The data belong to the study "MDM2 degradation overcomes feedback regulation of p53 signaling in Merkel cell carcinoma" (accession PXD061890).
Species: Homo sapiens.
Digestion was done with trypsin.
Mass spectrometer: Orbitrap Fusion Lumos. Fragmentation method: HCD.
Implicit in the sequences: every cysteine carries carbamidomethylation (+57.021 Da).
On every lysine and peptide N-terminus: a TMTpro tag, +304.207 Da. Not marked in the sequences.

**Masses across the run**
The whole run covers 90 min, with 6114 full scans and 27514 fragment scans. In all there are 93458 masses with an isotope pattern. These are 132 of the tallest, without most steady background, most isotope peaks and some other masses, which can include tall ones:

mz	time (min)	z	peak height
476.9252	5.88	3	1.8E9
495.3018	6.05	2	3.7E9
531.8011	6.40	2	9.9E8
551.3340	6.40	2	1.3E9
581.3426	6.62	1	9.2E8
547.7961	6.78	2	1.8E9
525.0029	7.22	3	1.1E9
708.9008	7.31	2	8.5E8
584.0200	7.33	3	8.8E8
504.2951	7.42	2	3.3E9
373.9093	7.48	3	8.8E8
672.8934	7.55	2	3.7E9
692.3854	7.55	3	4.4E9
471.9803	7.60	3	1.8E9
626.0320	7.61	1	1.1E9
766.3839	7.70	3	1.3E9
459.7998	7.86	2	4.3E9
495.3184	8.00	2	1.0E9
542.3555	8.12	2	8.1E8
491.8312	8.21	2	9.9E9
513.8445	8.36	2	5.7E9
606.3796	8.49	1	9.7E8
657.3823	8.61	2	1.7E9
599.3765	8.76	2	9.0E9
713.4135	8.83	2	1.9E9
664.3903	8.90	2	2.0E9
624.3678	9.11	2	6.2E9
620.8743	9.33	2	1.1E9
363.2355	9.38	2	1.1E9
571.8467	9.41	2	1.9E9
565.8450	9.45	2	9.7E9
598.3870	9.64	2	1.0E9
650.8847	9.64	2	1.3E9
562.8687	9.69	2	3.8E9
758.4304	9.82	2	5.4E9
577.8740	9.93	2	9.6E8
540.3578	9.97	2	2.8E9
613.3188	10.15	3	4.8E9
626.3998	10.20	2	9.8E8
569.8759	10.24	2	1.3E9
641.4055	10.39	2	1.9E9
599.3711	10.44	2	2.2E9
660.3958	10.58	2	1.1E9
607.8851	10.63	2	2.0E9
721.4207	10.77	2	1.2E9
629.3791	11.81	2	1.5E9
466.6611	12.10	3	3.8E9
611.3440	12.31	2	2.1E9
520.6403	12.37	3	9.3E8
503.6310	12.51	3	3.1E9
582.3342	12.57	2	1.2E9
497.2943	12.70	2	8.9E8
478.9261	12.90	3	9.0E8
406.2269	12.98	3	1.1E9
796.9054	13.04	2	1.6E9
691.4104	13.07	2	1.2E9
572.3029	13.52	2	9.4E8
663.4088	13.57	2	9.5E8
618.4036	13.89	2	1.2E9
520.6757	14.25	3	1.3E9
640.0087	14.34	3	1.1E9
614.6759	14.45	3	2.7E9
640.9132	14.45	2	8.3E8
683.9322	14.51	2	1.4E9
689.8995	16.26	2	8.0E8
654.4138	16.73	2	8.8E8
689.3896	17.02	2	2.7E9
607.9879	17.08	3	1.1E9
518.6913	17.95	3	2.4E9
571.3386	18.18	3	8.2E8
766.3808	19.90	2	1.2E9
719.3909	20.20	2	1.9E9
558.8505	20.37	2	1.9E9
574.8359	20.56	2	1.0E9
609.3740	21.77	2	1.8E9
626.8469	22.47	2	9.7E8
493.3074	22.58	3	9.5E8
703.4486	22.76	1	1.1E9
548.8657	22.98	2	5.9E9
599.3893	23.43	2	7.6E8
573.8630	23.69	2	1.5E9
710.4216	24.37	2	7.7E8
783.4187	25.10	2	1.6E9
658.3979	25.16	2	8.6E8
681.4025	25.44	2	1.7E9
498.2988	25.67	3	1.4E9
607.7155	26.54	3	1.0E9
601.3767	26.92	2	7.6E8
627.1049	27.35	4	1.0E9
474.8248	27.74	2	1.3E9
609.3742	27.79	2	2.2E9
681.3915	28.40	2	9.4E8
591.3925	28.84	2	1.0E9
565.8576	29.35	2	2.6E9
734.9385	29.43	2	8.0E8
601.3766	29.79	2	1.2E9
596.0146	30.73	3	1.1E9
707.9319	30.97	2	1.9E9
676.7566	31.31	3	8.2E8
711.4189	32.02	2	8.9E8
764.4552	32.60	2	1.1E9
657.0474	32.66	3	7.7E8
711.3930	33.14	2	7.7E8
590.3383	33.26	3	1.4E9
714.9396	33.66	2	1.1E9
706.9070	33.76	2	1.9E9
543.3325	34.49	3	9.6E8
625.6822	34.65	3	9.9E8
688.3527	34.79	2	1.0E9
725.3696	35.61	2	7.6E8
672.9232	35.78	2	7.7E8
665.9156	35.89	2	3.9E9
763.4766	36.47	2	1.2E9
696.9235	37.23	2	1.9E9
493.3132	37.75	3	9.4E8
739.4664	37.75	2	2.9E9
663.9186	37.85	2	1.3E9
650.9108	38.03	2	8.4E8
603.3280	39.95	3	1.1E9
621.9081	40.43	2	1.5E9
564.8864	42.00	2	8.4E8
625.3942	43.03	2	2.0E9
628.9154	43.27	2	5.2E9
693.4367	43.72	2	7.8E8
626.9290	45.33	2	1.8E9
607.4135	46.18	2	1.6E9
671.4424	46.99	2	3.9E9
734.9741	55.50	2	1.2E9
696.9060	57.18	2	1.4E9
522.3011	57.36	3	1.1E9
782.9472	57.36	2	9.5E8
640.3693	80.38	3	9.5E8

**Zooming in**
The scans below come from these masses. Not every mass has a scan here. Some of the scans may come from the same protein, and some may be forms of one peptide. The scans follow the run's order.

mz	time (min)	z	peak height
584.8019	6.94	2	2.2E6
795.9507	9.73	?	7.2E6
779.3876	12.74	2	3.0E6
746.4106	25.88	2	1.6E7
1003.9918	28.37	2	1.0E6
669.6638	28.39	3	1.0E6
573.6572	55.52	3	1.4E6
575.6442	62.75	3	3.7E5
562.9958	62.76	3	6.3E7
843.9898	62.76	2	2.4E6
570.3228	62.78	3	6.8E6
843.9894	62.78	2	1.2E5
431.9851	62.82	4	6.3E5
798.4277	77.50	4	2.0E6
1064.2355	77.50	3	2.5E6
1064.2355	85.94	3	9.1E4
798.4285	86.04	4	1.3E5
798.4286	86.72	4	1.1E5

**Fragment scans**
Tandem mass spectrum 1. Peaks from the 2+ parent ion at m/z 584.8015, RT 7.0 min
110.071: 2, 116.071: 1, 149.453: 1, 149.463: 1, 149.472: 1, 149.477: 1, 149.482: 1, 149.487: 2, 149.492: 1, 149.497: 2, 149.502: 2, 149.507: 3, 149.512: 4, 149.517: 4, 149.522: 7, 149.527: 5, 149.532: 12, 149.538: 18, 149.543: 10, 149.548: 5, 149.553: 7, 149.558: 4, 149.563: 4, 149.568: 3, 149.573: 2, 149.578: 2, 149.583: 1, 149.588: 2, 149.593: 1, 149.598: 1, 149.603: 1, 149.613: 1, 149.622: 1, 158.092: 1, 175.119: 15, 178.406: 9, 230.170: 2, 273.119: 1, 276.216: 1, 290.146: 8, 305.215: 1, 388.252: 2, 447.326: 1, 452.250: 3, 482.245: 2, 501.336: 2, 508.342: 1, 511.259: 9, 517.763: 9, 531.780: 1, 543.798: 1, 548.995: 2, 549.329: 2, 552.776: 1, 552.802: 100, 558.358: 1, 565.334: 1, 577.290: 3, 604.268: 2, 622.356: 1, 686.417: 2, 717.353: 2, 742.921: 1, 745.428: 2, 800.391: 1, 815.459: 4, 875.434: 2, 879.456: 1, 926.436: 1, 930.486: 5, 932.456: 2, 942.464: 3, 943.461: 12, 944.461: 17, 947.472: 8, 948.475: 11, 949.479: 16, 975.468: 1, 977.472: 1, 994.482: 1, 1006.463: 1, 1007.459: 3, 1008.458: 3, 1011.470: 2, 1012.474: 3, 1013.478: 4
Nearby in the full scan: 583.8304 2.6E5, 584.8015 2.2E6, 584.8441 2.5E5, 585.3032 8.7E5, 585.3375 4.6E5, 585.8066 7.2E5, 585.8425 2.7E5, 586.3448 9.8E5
Marked peaks:
m/z 552.802: precursor-CH4SO++
m/z 175.119: y1
m/z 290.146: y2
m/z 930.486: b6-CH4SO
m/z 815.459: b5-CH4SO
m/z 452.250: b1
m/z 717.353: y6
m/z 686.417: b4-CH4SO
m/z 604.268: y5
m/z 501.336: b2-CH4SO
m/z 158.092: y1-NH3
m/z 273.119: y2-NH3
m/z 558.358: b3-CH4SO
m/z 879.456: b5
m/z 622.356: b3
m/z 994.482: b6
m/z 305.215: cleaved tag
m/z 565.334: b2
ID: M(+15.99)LGQEDR
Conf.: low, 50%

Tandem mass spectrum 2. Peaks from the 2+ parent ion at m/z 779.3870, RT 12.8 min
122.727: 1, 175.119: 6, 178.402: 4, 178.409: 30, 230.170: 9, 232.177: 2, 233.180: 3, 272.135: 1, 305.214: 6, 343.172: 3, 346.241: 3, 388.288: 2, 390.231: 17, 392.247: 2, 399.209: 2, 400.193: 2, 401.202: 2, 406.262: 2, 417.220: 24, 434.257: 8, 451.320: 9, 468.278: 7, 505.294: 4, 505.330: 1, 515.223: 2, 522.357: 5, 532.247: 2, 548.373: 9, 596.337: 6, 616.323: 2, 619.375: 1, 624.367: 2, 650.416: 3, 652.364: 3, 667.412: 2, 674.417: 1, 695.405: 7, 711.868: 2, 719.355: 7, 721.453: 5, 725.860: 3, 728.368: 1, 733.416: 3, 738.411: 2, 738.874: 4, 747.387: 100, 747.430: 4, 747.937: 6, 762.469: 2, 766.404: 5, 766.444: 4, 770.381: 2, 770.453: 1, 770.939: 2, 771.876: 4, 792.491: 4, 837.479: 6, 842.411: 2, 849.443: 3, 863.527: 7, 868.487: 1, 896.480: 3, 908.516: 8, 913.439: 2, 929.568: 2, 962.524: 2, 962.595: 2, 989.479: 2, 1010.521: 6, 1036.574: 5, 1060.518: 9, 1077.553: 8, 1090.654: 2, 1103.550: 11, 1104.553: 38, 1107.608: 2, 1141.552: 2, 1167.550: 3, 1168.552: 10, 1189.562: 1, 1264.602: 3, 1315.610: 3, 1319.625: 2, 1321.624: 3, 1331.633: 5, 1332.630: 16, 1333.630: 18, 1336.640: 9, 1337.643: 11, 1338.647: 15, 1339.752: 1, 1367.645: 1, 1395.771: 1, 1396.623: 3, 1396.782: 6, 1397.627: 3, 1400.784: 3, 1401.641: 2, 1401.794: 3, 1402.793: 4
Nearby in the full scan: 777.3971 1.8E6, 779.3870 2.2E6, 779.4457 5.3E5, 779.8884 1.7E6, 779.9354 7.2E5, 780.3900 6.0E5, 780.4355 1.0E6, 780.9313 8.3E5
Marked peaks:
m/z 747.387: precursor-CH4SO++
m/z 417.220: y3
m/z 1060.518: y9-CH4SO
m/z 1077.553: b7-CH4SO
m/z 434.257: b1
m/z 175.119: y1
m/z 305.214: cleaved tag
m/z 766.404: b4
m/z 505.294: b2
m/z 652.364: b3
m/z 849.443: b5-CH4SO
m/z 738.411: a4
m/z 624.367: a3
m/z 989.479: y8-CH4SO
m/z 532.247: y4
m/z 406.262: a1
m/z 913.439: b5
m/z 400.193: y3-NH3
m/z 842.411: y7-CH4SO
m/z 770.381: precursor-H2O++
m/z 962.524: b6-CH4SO
m/z 399.209: y3-H2O
m/z 1141.552: b7
m/z 515.223: y4-NH3
m/z 728.368: y6-CH4SO
m/z 272.135: y2-NH3
ID: EAFNM(+15.99)IDQNR
Conf.: high, 90%

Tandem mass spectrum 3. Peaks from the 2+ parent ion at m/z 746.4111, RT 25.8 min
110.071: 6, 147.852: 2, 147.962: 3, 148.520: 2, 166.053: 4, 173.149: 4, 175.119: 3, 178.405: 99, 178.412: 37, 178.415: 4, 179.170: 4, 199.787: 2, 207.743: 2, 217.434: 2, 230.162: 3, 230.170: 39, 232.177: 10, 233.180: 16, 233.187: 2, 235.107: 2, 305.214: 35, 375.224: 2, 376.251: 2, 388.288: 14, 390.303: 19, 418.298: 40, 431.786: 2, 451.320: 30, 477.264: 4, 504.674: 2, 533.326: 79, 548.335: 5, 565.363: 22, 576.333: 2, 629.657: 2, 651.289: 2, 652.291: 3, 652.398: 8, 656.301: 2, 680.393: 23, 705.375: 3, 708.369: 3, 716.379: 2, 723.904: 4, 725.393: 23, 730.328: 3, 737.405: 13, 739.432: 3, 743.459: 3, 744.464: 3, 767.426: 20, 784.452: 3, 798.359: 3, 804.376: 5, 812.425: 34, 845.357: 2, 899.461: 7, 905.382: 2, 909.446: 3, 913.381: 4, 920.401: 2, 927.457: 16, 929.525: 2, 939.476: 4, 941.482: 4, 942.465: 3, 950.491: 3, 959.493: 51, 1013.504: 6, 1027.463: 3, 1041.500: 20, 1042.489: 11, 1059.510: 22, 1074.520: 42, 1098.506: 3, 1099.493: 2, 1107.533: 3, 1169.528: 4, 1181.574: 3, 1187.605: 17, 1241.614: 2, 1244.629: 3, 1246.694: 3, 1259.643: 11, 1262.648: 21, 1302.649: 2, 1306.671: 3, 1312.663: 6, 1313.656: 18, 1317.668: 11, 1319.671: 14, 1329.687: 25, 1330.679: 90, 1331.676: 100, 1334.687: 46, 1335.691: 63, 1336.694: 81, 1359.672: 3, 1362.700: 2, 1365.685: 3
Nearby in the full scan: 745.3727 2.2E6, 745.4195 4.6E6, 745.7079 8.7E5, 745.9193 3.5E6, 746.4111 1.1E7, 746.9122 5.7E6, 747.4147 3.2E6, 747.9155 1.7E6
Marked peaks:
m/z 533.326: b2
m/z 959.493: y5
m/z 1074.520: y6
m/z 418.298: b1
m/z 305.214: cleaved tag
m/z 812.425: y4
m/z 451.320: y1
m/z 680.393: b3
m/z 725.393: y3
m/z 565.363: y2
m/z 767.426: b4
m/z 1041.500: b6
m/z 390.303: a1
m/z 927.457: b5
m/z 737.405: precursor-H2O++
m/z 652.398: a3
m/z 899.461: a5
m/z 1013.504: a6
m/z 548.335: y2-NH3
m/z 941.482: y5-H2O
m/z 739.432: a4
m/z 909.446: b5-H2O
m/z 708.369: y3-NH3
m/z 942.465: y5-NH3
ID: LDFSCNK
Conf.: very high, 99%

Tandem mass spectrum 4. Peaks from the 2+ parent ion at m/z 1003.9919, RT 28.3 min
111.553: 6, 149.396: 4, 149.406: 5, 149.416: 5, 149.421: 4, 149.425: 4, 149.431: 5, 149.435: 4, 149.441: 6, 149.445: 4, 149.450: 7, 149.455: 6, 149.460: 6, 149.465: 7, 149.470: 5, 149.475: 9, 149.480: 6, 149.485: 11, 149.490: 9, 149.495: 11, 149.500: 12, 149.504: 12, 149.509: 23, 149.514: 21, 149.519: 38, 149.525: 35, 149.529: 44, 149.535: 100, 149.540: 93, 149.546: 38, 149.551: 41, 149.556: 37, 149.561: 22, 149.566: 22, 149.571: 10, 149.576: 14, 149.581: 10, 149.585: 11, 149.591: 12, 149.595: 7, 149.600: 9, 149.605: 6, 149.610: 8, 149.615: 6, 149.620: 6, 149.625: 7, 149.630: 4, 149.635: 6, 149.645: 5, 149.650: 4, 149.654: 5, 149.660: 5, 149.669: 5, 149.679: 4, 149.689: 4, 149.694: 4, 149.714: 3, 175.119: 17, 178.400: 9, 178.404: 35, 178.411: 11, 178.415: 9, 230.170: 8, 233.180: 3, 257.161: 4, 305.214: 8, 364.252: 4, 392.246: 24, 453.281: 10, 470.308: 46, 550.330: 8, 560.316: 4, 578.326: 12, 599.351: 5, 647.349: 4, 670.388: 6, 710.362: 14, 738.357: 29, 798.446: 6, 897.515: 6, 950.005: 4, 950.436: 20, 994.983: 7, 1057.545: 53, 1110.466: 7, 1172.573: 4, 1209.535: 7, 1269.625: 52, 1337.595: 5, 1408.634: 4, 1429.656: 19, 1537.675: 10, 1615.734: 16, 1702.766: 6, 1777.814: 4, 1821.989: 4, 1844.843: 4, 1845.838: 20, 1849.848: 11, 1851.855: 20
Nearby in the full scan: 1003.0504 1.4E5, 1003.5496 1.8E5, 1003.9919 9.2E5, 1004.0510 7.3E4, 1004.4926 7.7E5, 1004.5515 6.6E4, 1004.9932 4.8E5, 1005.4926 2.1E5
Marked peaks:
m/z 1057.545: y9
m/z 1269.625: y11
m/z 470.308: y4
m/z 738.357: b3
m/z 392.246: b1
m/z 950.436: b5
m/z 1429.656: y12
m/z 175.119: y1
m/z 1615.734: y13
m/z 710.362: a3
m/z 578.326: b2
m/z 453.281: y4-NH3
m/z 1537.675: b10
m/z 550.330: a2
m/z 305.214: cleaved tag
m/z 1209.535: b7
m/z 994.983: precursor-H2O++
m/z 1110.466: b6
m/z 670.388: y6
m/z 897.515: y8
m/z 798.446: y7
m/z 1337.595: b8
m/z 599.351: y5
m/z 1408.634: b9
m/z 1172.573: y10
m/z 364.252: a1
m/z 257.161: y2-NH3
m/z 560.316: b2-H2O
ID: SWCPDCVQAEPVVR
Conf.: very high, 99%

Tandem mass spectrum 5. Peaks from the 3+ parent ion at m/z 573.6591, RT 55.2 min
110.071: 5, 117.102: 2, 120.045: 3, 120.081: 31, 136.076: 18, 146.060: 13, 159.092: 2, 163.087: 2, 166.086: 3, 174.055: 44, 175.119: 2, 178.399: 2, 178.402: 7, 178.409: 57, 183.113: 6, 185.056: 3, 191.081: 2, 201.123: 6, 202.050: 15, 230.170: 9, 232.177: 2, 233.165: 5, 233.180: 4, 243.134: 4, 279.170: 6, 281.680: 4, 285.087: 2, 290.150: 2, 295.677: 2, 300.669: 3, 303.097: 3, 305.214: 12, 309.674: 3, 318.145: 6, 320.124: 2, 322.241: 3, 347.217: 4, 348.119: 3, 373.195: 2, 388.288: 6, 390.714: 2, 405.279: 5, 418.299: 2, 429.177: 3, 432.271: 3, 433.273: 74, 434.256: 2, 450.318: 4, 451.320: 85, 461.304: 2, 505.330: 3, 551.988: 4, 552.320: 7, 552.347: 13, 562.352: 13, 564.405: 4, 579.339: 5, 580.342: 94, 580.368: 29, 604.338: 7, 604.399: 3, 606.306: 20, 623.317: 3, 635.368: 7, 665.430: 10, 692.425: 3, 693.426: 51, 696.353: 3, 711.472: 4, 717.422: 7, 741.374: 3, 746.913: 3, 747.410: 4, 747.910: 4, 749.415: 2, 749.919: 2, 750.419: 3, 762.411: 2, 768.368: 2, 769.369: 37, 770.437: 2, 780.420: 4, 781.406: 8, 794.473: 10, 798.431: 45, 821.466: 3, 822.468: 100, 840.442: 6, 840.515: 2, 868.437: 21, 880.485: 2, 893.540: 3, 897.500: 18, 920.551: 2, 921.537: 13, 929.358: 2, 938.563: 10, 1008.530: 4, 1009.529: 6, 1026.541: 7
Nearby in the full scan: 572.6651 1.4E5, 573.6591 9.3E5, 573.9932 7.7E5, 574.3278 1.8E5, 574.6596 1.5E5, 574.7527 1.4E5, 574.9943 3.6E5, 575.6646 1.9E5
Marked peaks:
m/z 822.468: b4
m/z 580.342: b2
m/z 451.320: y1
m/z 433.273: b1
m/z 693.426: b3
m/z 798.431: y3
m/z 120.081: imm. F
m/z 580.368: y2
m/z 897.500: y4
m/z 552.347: a2
m/z 921.537: b5
m/z 562.352: y2-H2O
m/z 305.214: cleaved tag
m/z 794.473: a4
m/z 665.430: a3
m/z 781.406: y3-NH3
m/z 1026.541: y5
m/z 318.145: VW(+31.99) internal
m/z 405.279: a1
m/z 243.134: LE internal
m/z 1008.530: y5-H2O
m/z 780.420: y3-H2O
m/z 281.680: y2-H2O++
m/z 893.540: a5
m/z 348.119: W(+31.99)E internal
m/z 159.092: imm. W
m/z 320.124: W(+31.99)E-CO internal
m/z 290.150: VW(+31.99)-CO internal
m/z 390.714: y3-H2O++
ID: QFLEVW(+31.99)EK
Conf.: high, 90%

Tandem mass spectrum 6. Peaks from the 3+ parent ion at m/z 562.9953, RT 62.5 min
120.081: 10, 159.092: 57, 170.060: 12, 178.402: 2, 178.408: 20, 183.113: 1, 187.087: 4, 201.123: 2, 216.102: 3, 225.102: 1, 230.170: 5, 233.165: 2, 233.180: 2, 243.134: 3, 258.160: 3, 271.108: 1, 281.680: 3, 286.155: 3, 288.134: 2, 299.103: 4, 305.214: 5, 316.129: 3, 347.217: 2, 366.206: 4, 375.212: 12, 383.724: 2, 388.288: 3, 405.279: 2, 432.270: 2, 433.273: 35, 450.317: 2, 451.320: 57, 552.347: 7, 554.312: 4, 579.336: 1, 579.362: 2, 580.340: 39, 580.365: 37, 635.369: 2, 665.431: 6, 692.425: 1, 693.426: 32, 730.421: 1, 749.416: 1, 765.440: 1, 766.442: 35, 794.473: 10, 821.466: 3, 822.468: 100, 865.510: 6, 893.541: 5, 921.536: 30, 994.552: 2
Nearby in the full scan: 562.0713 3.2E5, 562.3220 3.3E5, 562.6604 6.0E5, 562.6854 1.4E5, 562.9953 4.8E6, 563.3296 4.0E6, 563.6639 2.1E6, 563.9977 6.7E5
Compared with scan 5, this peptide measures about 31.99 Da lighter. Shared peaks include that scan's b1, b2, b3, b4, b5, y1 and y2. Shifted by that mass: that scan's y3 to 766.442, y4 to 865.510, y5 to 994.552.
Marked peaks:
m/z 822.468: b4
m/z 159.092: imm. W
m/z 451.320: y1
m/z 580.340: b2
m/z 580.365: y2
m/z 766.442: y3
m/z 433.273: b1
m/z 693.426: b3
m/z 921.536: b5
m/z 375.212: y3-NH3++
m/z 120.081: imm. F
m/z 794.473: a4
m/z 552.347: a2
m/z 865.510: y4
m/z 665.431: a3
m/z 893.541: a5
m/z 305.214: cleaved tag
m/z 243.134: LE internal
m/z 286.155: VW internal
m/z 281.680: y2-H2O++
m/z 258.160: VW-CO internal
m/z 316.129: WE internal
m/z 405.279: a1
m/z 383.724: y3++
m/z 994.552: y5
m/z 288.134: WE-CO internal
m/z 749.416: y3-NH3
ID: QFLEVWEK
Conf.: very high, 99%

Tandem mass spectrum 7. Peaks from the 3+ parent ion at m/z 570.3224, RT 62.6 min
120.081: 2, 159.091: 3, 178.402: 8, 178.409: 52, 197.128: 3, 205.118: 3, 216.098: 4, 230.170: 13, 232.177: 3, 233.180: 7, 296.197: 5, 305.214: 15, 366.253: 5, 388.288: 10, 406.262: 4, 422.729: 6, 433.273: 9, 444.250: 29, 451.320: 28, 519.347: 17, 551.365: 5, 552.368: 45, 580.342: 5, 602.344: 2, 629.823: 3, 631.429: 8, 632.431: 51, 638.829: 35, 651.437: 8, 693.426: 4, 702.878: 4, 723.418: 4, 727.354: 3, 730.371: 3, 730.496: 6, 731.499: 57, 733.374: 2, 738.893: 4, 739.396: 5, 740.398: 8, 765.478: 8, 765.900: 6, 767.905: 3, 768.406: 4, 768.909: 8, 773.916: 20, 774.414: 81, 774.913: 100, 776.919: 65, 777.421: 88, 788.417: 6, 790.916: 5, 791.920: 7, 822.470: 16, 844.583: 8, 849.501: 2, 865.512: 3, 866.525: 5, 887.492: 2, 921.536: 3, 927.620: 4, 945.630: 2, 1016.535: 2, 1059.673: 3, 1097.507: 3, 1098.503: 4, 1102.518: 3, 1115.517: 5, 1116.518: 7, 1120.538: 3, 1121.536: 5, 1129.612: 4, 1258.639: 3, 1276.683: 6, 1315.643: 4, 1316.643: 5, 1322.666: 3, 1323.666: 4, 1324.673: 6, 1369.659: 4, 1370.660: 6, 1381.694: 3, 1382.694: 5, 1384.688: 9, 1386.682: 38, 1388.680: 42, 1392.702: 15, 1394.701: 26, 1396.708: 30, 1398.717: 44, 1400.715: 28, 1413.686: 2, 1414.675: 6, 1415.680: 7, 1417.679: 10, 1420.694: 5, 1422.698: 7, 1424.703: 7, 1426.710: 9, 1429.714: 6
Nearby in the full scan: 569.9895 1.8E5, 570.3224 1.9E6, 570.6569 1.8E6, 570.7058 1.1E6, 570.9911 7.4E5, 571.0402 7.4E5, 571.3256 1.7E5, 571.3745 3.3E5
Marked peaks:
m/z 444.250: y4++
m/z 451.320: y1
m/z 822.470: b4
m/z 305.214: cleaved tag
m/z 433.273: b1
m/z 1276.683: y7
m/z 788.417: y3
m/z 580.342: b2
m/z 693.426: b3
m/z 1129.612: y6
m/z 921.536: b5
m/z 159.091: imm. W
m/z 1258.639: b7
m/z 120.081: imm. F
m/z 1016.535: y5
m/z 887.492: y4
m/z 602.344: y2
ID: QFLEVWEK and a sodium ion in place of a proton (+21.982 Da), position not fixed by the fragments
Conf.: low, 40%

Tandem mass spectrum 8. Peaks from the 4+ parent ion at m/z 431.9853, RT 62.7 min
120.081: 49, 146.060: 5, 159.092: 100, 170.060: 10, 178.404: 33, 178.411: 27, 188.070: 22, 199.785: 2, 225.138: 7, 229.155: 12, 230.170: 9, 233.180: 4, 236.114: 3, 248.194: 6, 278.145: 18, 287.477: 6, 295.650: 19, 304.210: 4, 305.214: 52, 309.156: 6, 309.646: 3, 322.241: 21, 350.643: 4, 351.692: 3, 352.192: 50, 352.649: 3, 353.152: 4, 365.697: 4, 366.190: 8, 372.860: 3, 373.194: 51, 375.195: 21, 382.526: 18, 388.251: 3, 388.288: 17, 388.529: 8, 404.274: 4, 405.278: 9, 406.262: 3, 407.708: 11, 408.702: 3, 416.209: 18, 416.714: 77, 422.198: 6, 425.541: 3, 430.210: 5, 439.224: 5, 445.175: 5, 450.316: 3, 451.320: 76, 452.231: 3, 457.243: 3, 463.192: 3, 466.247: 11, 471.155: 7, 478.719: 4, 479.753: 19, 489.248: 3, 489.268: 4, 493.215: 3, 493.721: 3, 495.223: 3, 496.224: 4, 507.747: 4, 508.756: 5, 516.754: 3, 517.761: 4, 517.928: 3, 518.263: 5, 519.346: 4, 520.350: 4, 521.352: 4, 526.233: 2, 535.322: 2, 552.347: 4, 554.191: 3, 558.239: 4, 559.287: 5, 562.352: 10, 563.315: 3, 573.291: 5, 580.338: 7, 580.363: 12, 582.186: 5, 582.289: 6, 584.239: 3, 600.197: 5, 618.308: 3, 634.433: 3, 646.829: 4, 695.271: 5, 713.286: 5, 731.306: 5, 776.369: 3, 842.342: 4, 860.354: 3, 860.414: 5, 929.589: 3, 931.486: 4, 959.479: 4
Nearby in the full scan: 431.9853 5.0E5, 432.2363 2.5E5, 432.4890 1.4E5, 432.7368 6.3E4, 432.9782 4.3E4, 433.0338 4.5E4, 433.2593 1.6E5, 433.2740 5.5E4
Relative to scan 6, this peptide measures about 37.95 Da heavier. The peaks in common include scan 6's b2, y1 and y2. Shifted by that mass: that scan's b4 to 860.414, b5 to 959.479.
Marked peaks:
m/z 159.092: imm. W
m/z 451.320: y1
m/z 305.214: cleaved tag
m/z 120.081: imm. F
m/z 580.363: y2
m/z 562.352: y2-H2O
m/z 405.278: a1
m/z 580.338: b2
m/z 582.186: E(+37.95)VWE internal
m/z 860.414: b4
m/z 573.291: y6++
m/z 507.747: y5-H2O++
m/z 959.479: b5
m/z 552.347: a2
m/z 931.486: a5
m/z 646.829: y7++
m/z 516.754: y5++
m/z 563.315: b2-NH3
ID: QFLEVWEK + a calcium ion in place of two protons (+37.947 Da) (site open)
Conf.: high, 90%

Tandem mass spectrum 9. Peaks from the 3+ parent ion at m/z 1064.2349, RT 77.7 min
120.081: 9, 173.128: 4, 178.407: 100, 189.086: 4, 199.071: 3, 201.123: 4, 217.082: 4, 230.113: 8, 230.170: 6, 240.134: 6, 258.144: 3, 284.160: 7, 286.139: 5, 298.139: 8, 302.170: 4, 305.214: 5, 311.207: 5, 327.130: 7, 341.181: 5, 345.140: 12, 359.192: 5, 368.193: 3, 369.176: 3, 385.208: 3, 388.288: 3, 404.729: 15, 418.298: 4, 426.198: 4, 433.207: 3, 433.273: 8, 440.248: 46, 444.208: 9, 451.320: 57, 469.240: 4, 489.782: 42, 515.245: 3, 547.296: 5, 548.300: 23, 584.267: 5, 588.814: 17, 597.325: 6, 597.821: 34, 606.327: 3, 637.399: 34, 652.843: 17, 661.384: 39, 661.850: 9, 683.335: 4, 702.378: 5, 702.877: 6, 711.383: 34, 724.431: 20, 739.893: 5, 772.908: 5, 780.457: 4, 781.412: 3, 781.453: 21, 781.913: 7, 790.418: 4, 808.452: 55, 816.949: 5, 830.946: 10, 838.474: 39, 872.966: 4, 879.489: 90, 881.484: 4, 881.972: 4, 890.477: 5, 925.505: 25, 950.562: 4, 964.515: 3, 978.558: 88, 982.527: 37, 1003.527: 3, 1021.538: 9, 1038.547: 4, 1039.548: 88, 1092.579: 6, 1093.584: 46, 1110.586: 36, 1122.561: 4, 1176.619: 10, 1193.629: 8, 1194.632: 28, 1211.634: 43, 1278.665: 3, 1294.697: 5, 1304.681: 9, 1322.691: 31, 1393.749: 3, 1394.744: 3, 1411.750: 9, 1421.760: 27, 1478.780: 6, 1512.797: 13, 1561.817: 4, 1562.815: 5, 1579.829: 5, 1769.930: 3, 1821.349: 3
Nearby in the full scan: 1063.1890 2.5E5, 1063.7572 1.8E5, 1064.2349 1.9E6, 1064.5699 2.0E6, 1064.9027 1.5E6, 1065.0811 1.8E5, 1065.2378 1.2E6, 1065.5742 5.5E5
Marked peaks:
m/z 879.489: b5
m/z 1039.548: y8
m/z 978.558: b6
m/z 451.320: y1
m/z 808.452: b4
m/z 1093.584: b7
m/z 1211.634: y10
m/z 661.384: b3
m/z 838.474: y5
m/z 982.527: y7
m/z 1110.586: y9
m/z 637.399: y2
m/z 1322.691: b9
m/z 1194.632: b8
m/z 1421.760: b10
m/z 925.505: y6
m/z 548.300: b2
m/z 781.453: y4
m/z 724.431: y3
m/z 1512.797: y13
m/z 345.140: DTQ internal
m/z 1176.619: b8-H2O
m/z 1411.750: y12
m/z 444.208: VDTQ internal
m/z 120.081: imm. F
m/z 1021.538: y8-H2O
m/z 1304.681: b9-H2O
m/z 433.273: b1
m/z 230.113: TQ internal
m/z 1193.629: y10-H2O
m/z 327.130: DTQ-H2O internal
m/z 284.160: TVT-H2O internal
m/z 1478.780: b11
m/z 240.134: VGT-H2O internal
m/z 1092.579: y9-H2O
m/z 286.139: AVD internal
m/z 1294.697: a9
m/z 1579.829: b12
m/z 305.214: cleaved tag
m/z 359.192: GTVT internal
m/z 1562.815: b12-NH3
m/z 1561.817: b12-H2O
m/z 201.123: TV internal
m/z 173.128: TV-CO internal
m/z 780.457: a4
m/z 950.562: a6
m/z 189.086: TS internal
m/z 302.170: TVT internal
m/z 217.082: DT internal
m/z 258.144: VGT internal
m/z 964.515: y7-H2O
m/z 199.071: DT-H2O internal
m/z 1769.930: y16
m/z 1394.744: y12-H2O isotope
m/z 1393.749: y12-H2O
m/z 433.207: FAVD internal
ID: QDLFAVDTQVGTVTSLTAGGSGGSWK
Conf.: very high, 99%

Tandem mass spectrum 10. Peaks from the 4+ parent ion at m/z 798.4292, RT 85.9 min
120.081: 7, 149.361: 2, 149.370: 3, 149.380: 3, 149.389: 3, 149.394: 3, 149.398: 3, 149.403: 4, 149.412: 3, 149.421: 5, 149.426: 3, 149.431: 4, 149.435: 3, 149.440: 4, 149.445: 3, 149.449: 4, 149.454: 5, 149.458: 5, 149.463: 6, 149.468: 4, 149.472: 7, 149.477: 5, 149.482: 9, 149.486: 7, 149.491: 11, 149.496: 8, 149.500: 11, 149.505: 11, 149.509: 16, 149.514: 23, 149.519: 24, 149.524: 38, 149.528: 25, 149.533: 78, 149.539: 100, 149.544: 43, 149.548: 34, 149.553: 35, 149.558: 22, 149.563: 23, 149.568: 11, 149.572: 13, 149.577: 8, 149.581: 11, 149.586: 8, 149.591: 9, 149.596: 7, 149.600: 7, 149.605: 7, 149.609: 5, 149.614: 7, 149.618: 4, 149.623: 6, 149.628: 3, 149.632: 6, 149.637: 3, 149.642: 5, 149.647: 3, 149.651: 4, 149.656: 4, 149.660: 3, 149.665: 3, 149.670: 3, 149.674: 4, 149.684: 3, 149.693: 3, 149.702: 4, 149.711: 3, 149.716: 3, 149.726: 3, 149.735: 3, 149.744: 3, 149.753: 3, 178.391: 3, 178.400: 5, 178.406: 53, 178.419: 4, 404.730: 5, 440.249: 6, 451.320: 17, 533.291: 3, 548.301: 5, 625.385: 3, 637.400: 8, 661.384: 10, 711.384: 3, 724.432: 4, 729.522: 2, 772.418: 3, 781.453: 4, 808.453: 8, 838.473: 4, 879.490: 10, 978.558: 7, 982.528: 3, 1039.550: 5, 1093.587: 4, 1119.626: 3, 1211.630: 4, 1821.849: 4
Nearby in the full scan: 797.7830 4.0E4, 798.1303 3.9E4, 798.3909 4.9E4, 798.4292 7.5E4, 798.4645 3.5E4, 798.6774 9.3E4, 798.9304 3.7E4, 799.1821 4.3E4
The same neutral mass as scan 9, in a different charge state, but 8 min later. Recurring here: that scan's y1, y2, y3, y4, y5, y7, y8 and y10.
Marked peaks:
m/z 451.320: y1
m/z 879.490: b5
m/z 661.384: b3
m/z 637.400: y2
m/z 808.453: b4
m/z 120.081: imm. F
m/z 978.558: b6
m/z 548.301: b2
m/z 1039.550: y8
m/z 1093.587: b7
m/z 838.473: y5
m/z 781.453: y4
m/z 724.432: y3
m/z 1211.630: y10
m/z 982.528: y7
ID: QDLFAVDTQVGTVTSLTAGGSGGSWK
Conf.: high, 90%

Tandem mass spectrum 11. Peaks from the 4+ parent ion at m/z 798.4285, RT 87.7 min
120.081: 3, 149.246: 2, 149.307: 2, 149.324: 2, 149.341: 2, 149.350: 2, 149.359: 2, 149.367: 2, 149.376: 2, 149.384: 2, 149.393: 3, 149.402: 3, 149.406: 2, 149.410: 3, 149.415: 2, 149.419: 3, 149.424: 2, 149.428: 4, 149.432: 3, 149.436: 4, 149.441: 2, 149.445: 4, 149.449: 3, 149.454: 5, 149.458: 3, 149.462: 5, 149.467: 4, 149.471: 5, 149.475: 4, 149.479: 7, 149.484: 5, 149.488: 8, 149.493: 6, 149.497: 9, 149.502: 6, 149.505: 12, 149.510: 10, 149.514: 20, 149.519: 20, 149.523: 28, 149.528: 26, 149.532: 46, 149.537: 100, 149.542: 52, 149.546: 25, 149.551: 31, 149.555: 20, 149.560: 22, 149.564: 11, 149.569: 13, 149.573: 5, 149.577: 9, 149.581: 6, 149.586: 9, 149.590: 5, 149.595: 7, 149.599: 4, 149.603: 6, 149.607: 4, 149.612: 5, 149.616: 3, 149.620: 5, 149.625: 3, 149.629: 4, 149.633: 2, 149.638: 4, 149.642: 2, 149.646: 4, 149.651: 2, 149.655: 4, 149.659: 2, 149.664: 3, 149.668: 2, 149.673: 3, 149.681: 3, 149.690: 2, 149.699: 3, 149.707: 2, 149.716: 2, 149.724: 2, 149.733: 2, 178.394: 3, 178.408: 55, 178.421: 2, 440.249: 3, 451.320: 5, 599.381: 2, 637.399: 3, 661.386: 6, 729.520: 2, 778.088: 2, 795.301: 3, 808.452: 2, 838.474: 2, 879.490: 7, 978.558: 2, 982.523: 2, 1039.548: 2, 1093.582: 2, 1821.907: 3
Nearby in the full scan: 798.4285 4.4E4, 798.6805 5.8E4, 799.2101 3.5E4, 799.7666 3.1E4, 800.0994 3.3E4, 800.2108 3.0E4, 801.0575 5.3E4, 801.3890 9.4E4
Same neutral mass as scan 9, in a different charge state, but 10 min later. Shared peaks include that scan's b5, b6, b7, y1, y2, y5, y7 and y8.
Marked peaks:
m/z 879.490: b5
m/z 661.386: b3
m/z 451.320: y1
m/z 120.081: imm. F
m/z 637.399: y2
m/z 978.558: b6
m/z 808.452: b4
m/z 1039.548: y8
m/z 1093.582: b7
m/z 982.523: y7
m/z 838.474: y5
ID: QDLFAVDTQVGTVTSLTAGGSGGSWK
Conf.: high, 90%

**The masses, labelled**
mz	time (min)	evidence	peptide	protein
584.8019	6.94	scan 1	M(+15.99)LGQEDR (only a guess)	APEH, if the peptide is right
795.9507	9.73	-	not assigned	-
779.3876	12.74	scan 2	EAFNM(+15.99)IDQNR	MYL12A (or a close relative)
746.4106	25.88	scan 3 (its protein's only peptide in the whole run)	LDFSCNK	LRCH2 (or a close relative) (rests on one peptide)
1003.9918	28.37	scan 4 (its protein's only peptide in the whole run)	SWCPDCVQAEPVVR	TXNDC17 (rests on one peptide)
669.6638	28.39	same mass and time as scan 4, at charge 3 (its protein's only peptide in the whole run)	SWCPDCVQAEPVVR	TXNDC17 (rests on one peptide)
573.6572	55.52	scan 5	QFLEVW(+31.99)EK	APEH
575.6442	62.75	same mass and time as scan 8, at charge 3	QFLEVWEK + a calcium ion in place of two protons (+37.947 Da) (site open)	APEH
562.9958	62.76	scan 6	QFLEVWEK	APEH
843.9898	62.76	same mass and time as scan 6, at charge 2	QFLEVWEK	APEH
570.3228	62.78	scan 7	QFLEVWEK and a sodium ion in place of a proton (+21.982 Da), position not fixed by the fragments (only a guess)	APEH, if the peptide is right
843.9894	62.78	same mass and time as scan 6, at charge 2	QFLEVWEK	APEH
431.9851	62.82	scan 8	QFLEVWEK, carrying a calcium ion in place of two protons (+37.947 Da) at an undetermined site	APEH
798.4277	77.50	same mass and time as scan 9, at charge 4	QDLFAVDTQVGTVTSLTAGGSGGSWK	APEH
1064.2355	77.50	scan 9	QDLFAVDTQVGTVTSLTAGGSGGSWK	APEH
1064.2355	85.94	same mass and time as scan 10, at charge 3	QDLFAVDTQVGTVTSLTAGGSGGSWK	APEH
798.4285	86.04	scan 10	QDLFAVDTQVGTVTSLTAGGSGGSWK	APEH
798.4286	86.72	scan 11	QDLFAVDTQVGTVTSLTAGGSGGSWK	APEH

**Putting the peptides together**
- Scans 5, 6, 8, 9, 10 and 11: 2 peptides of Acylamino-acid-releasing enzyme (APEH, P13798). These scans cover residues 119-126 and 386-411 of its 732 residues. Scans 1 and 7 may belong here too.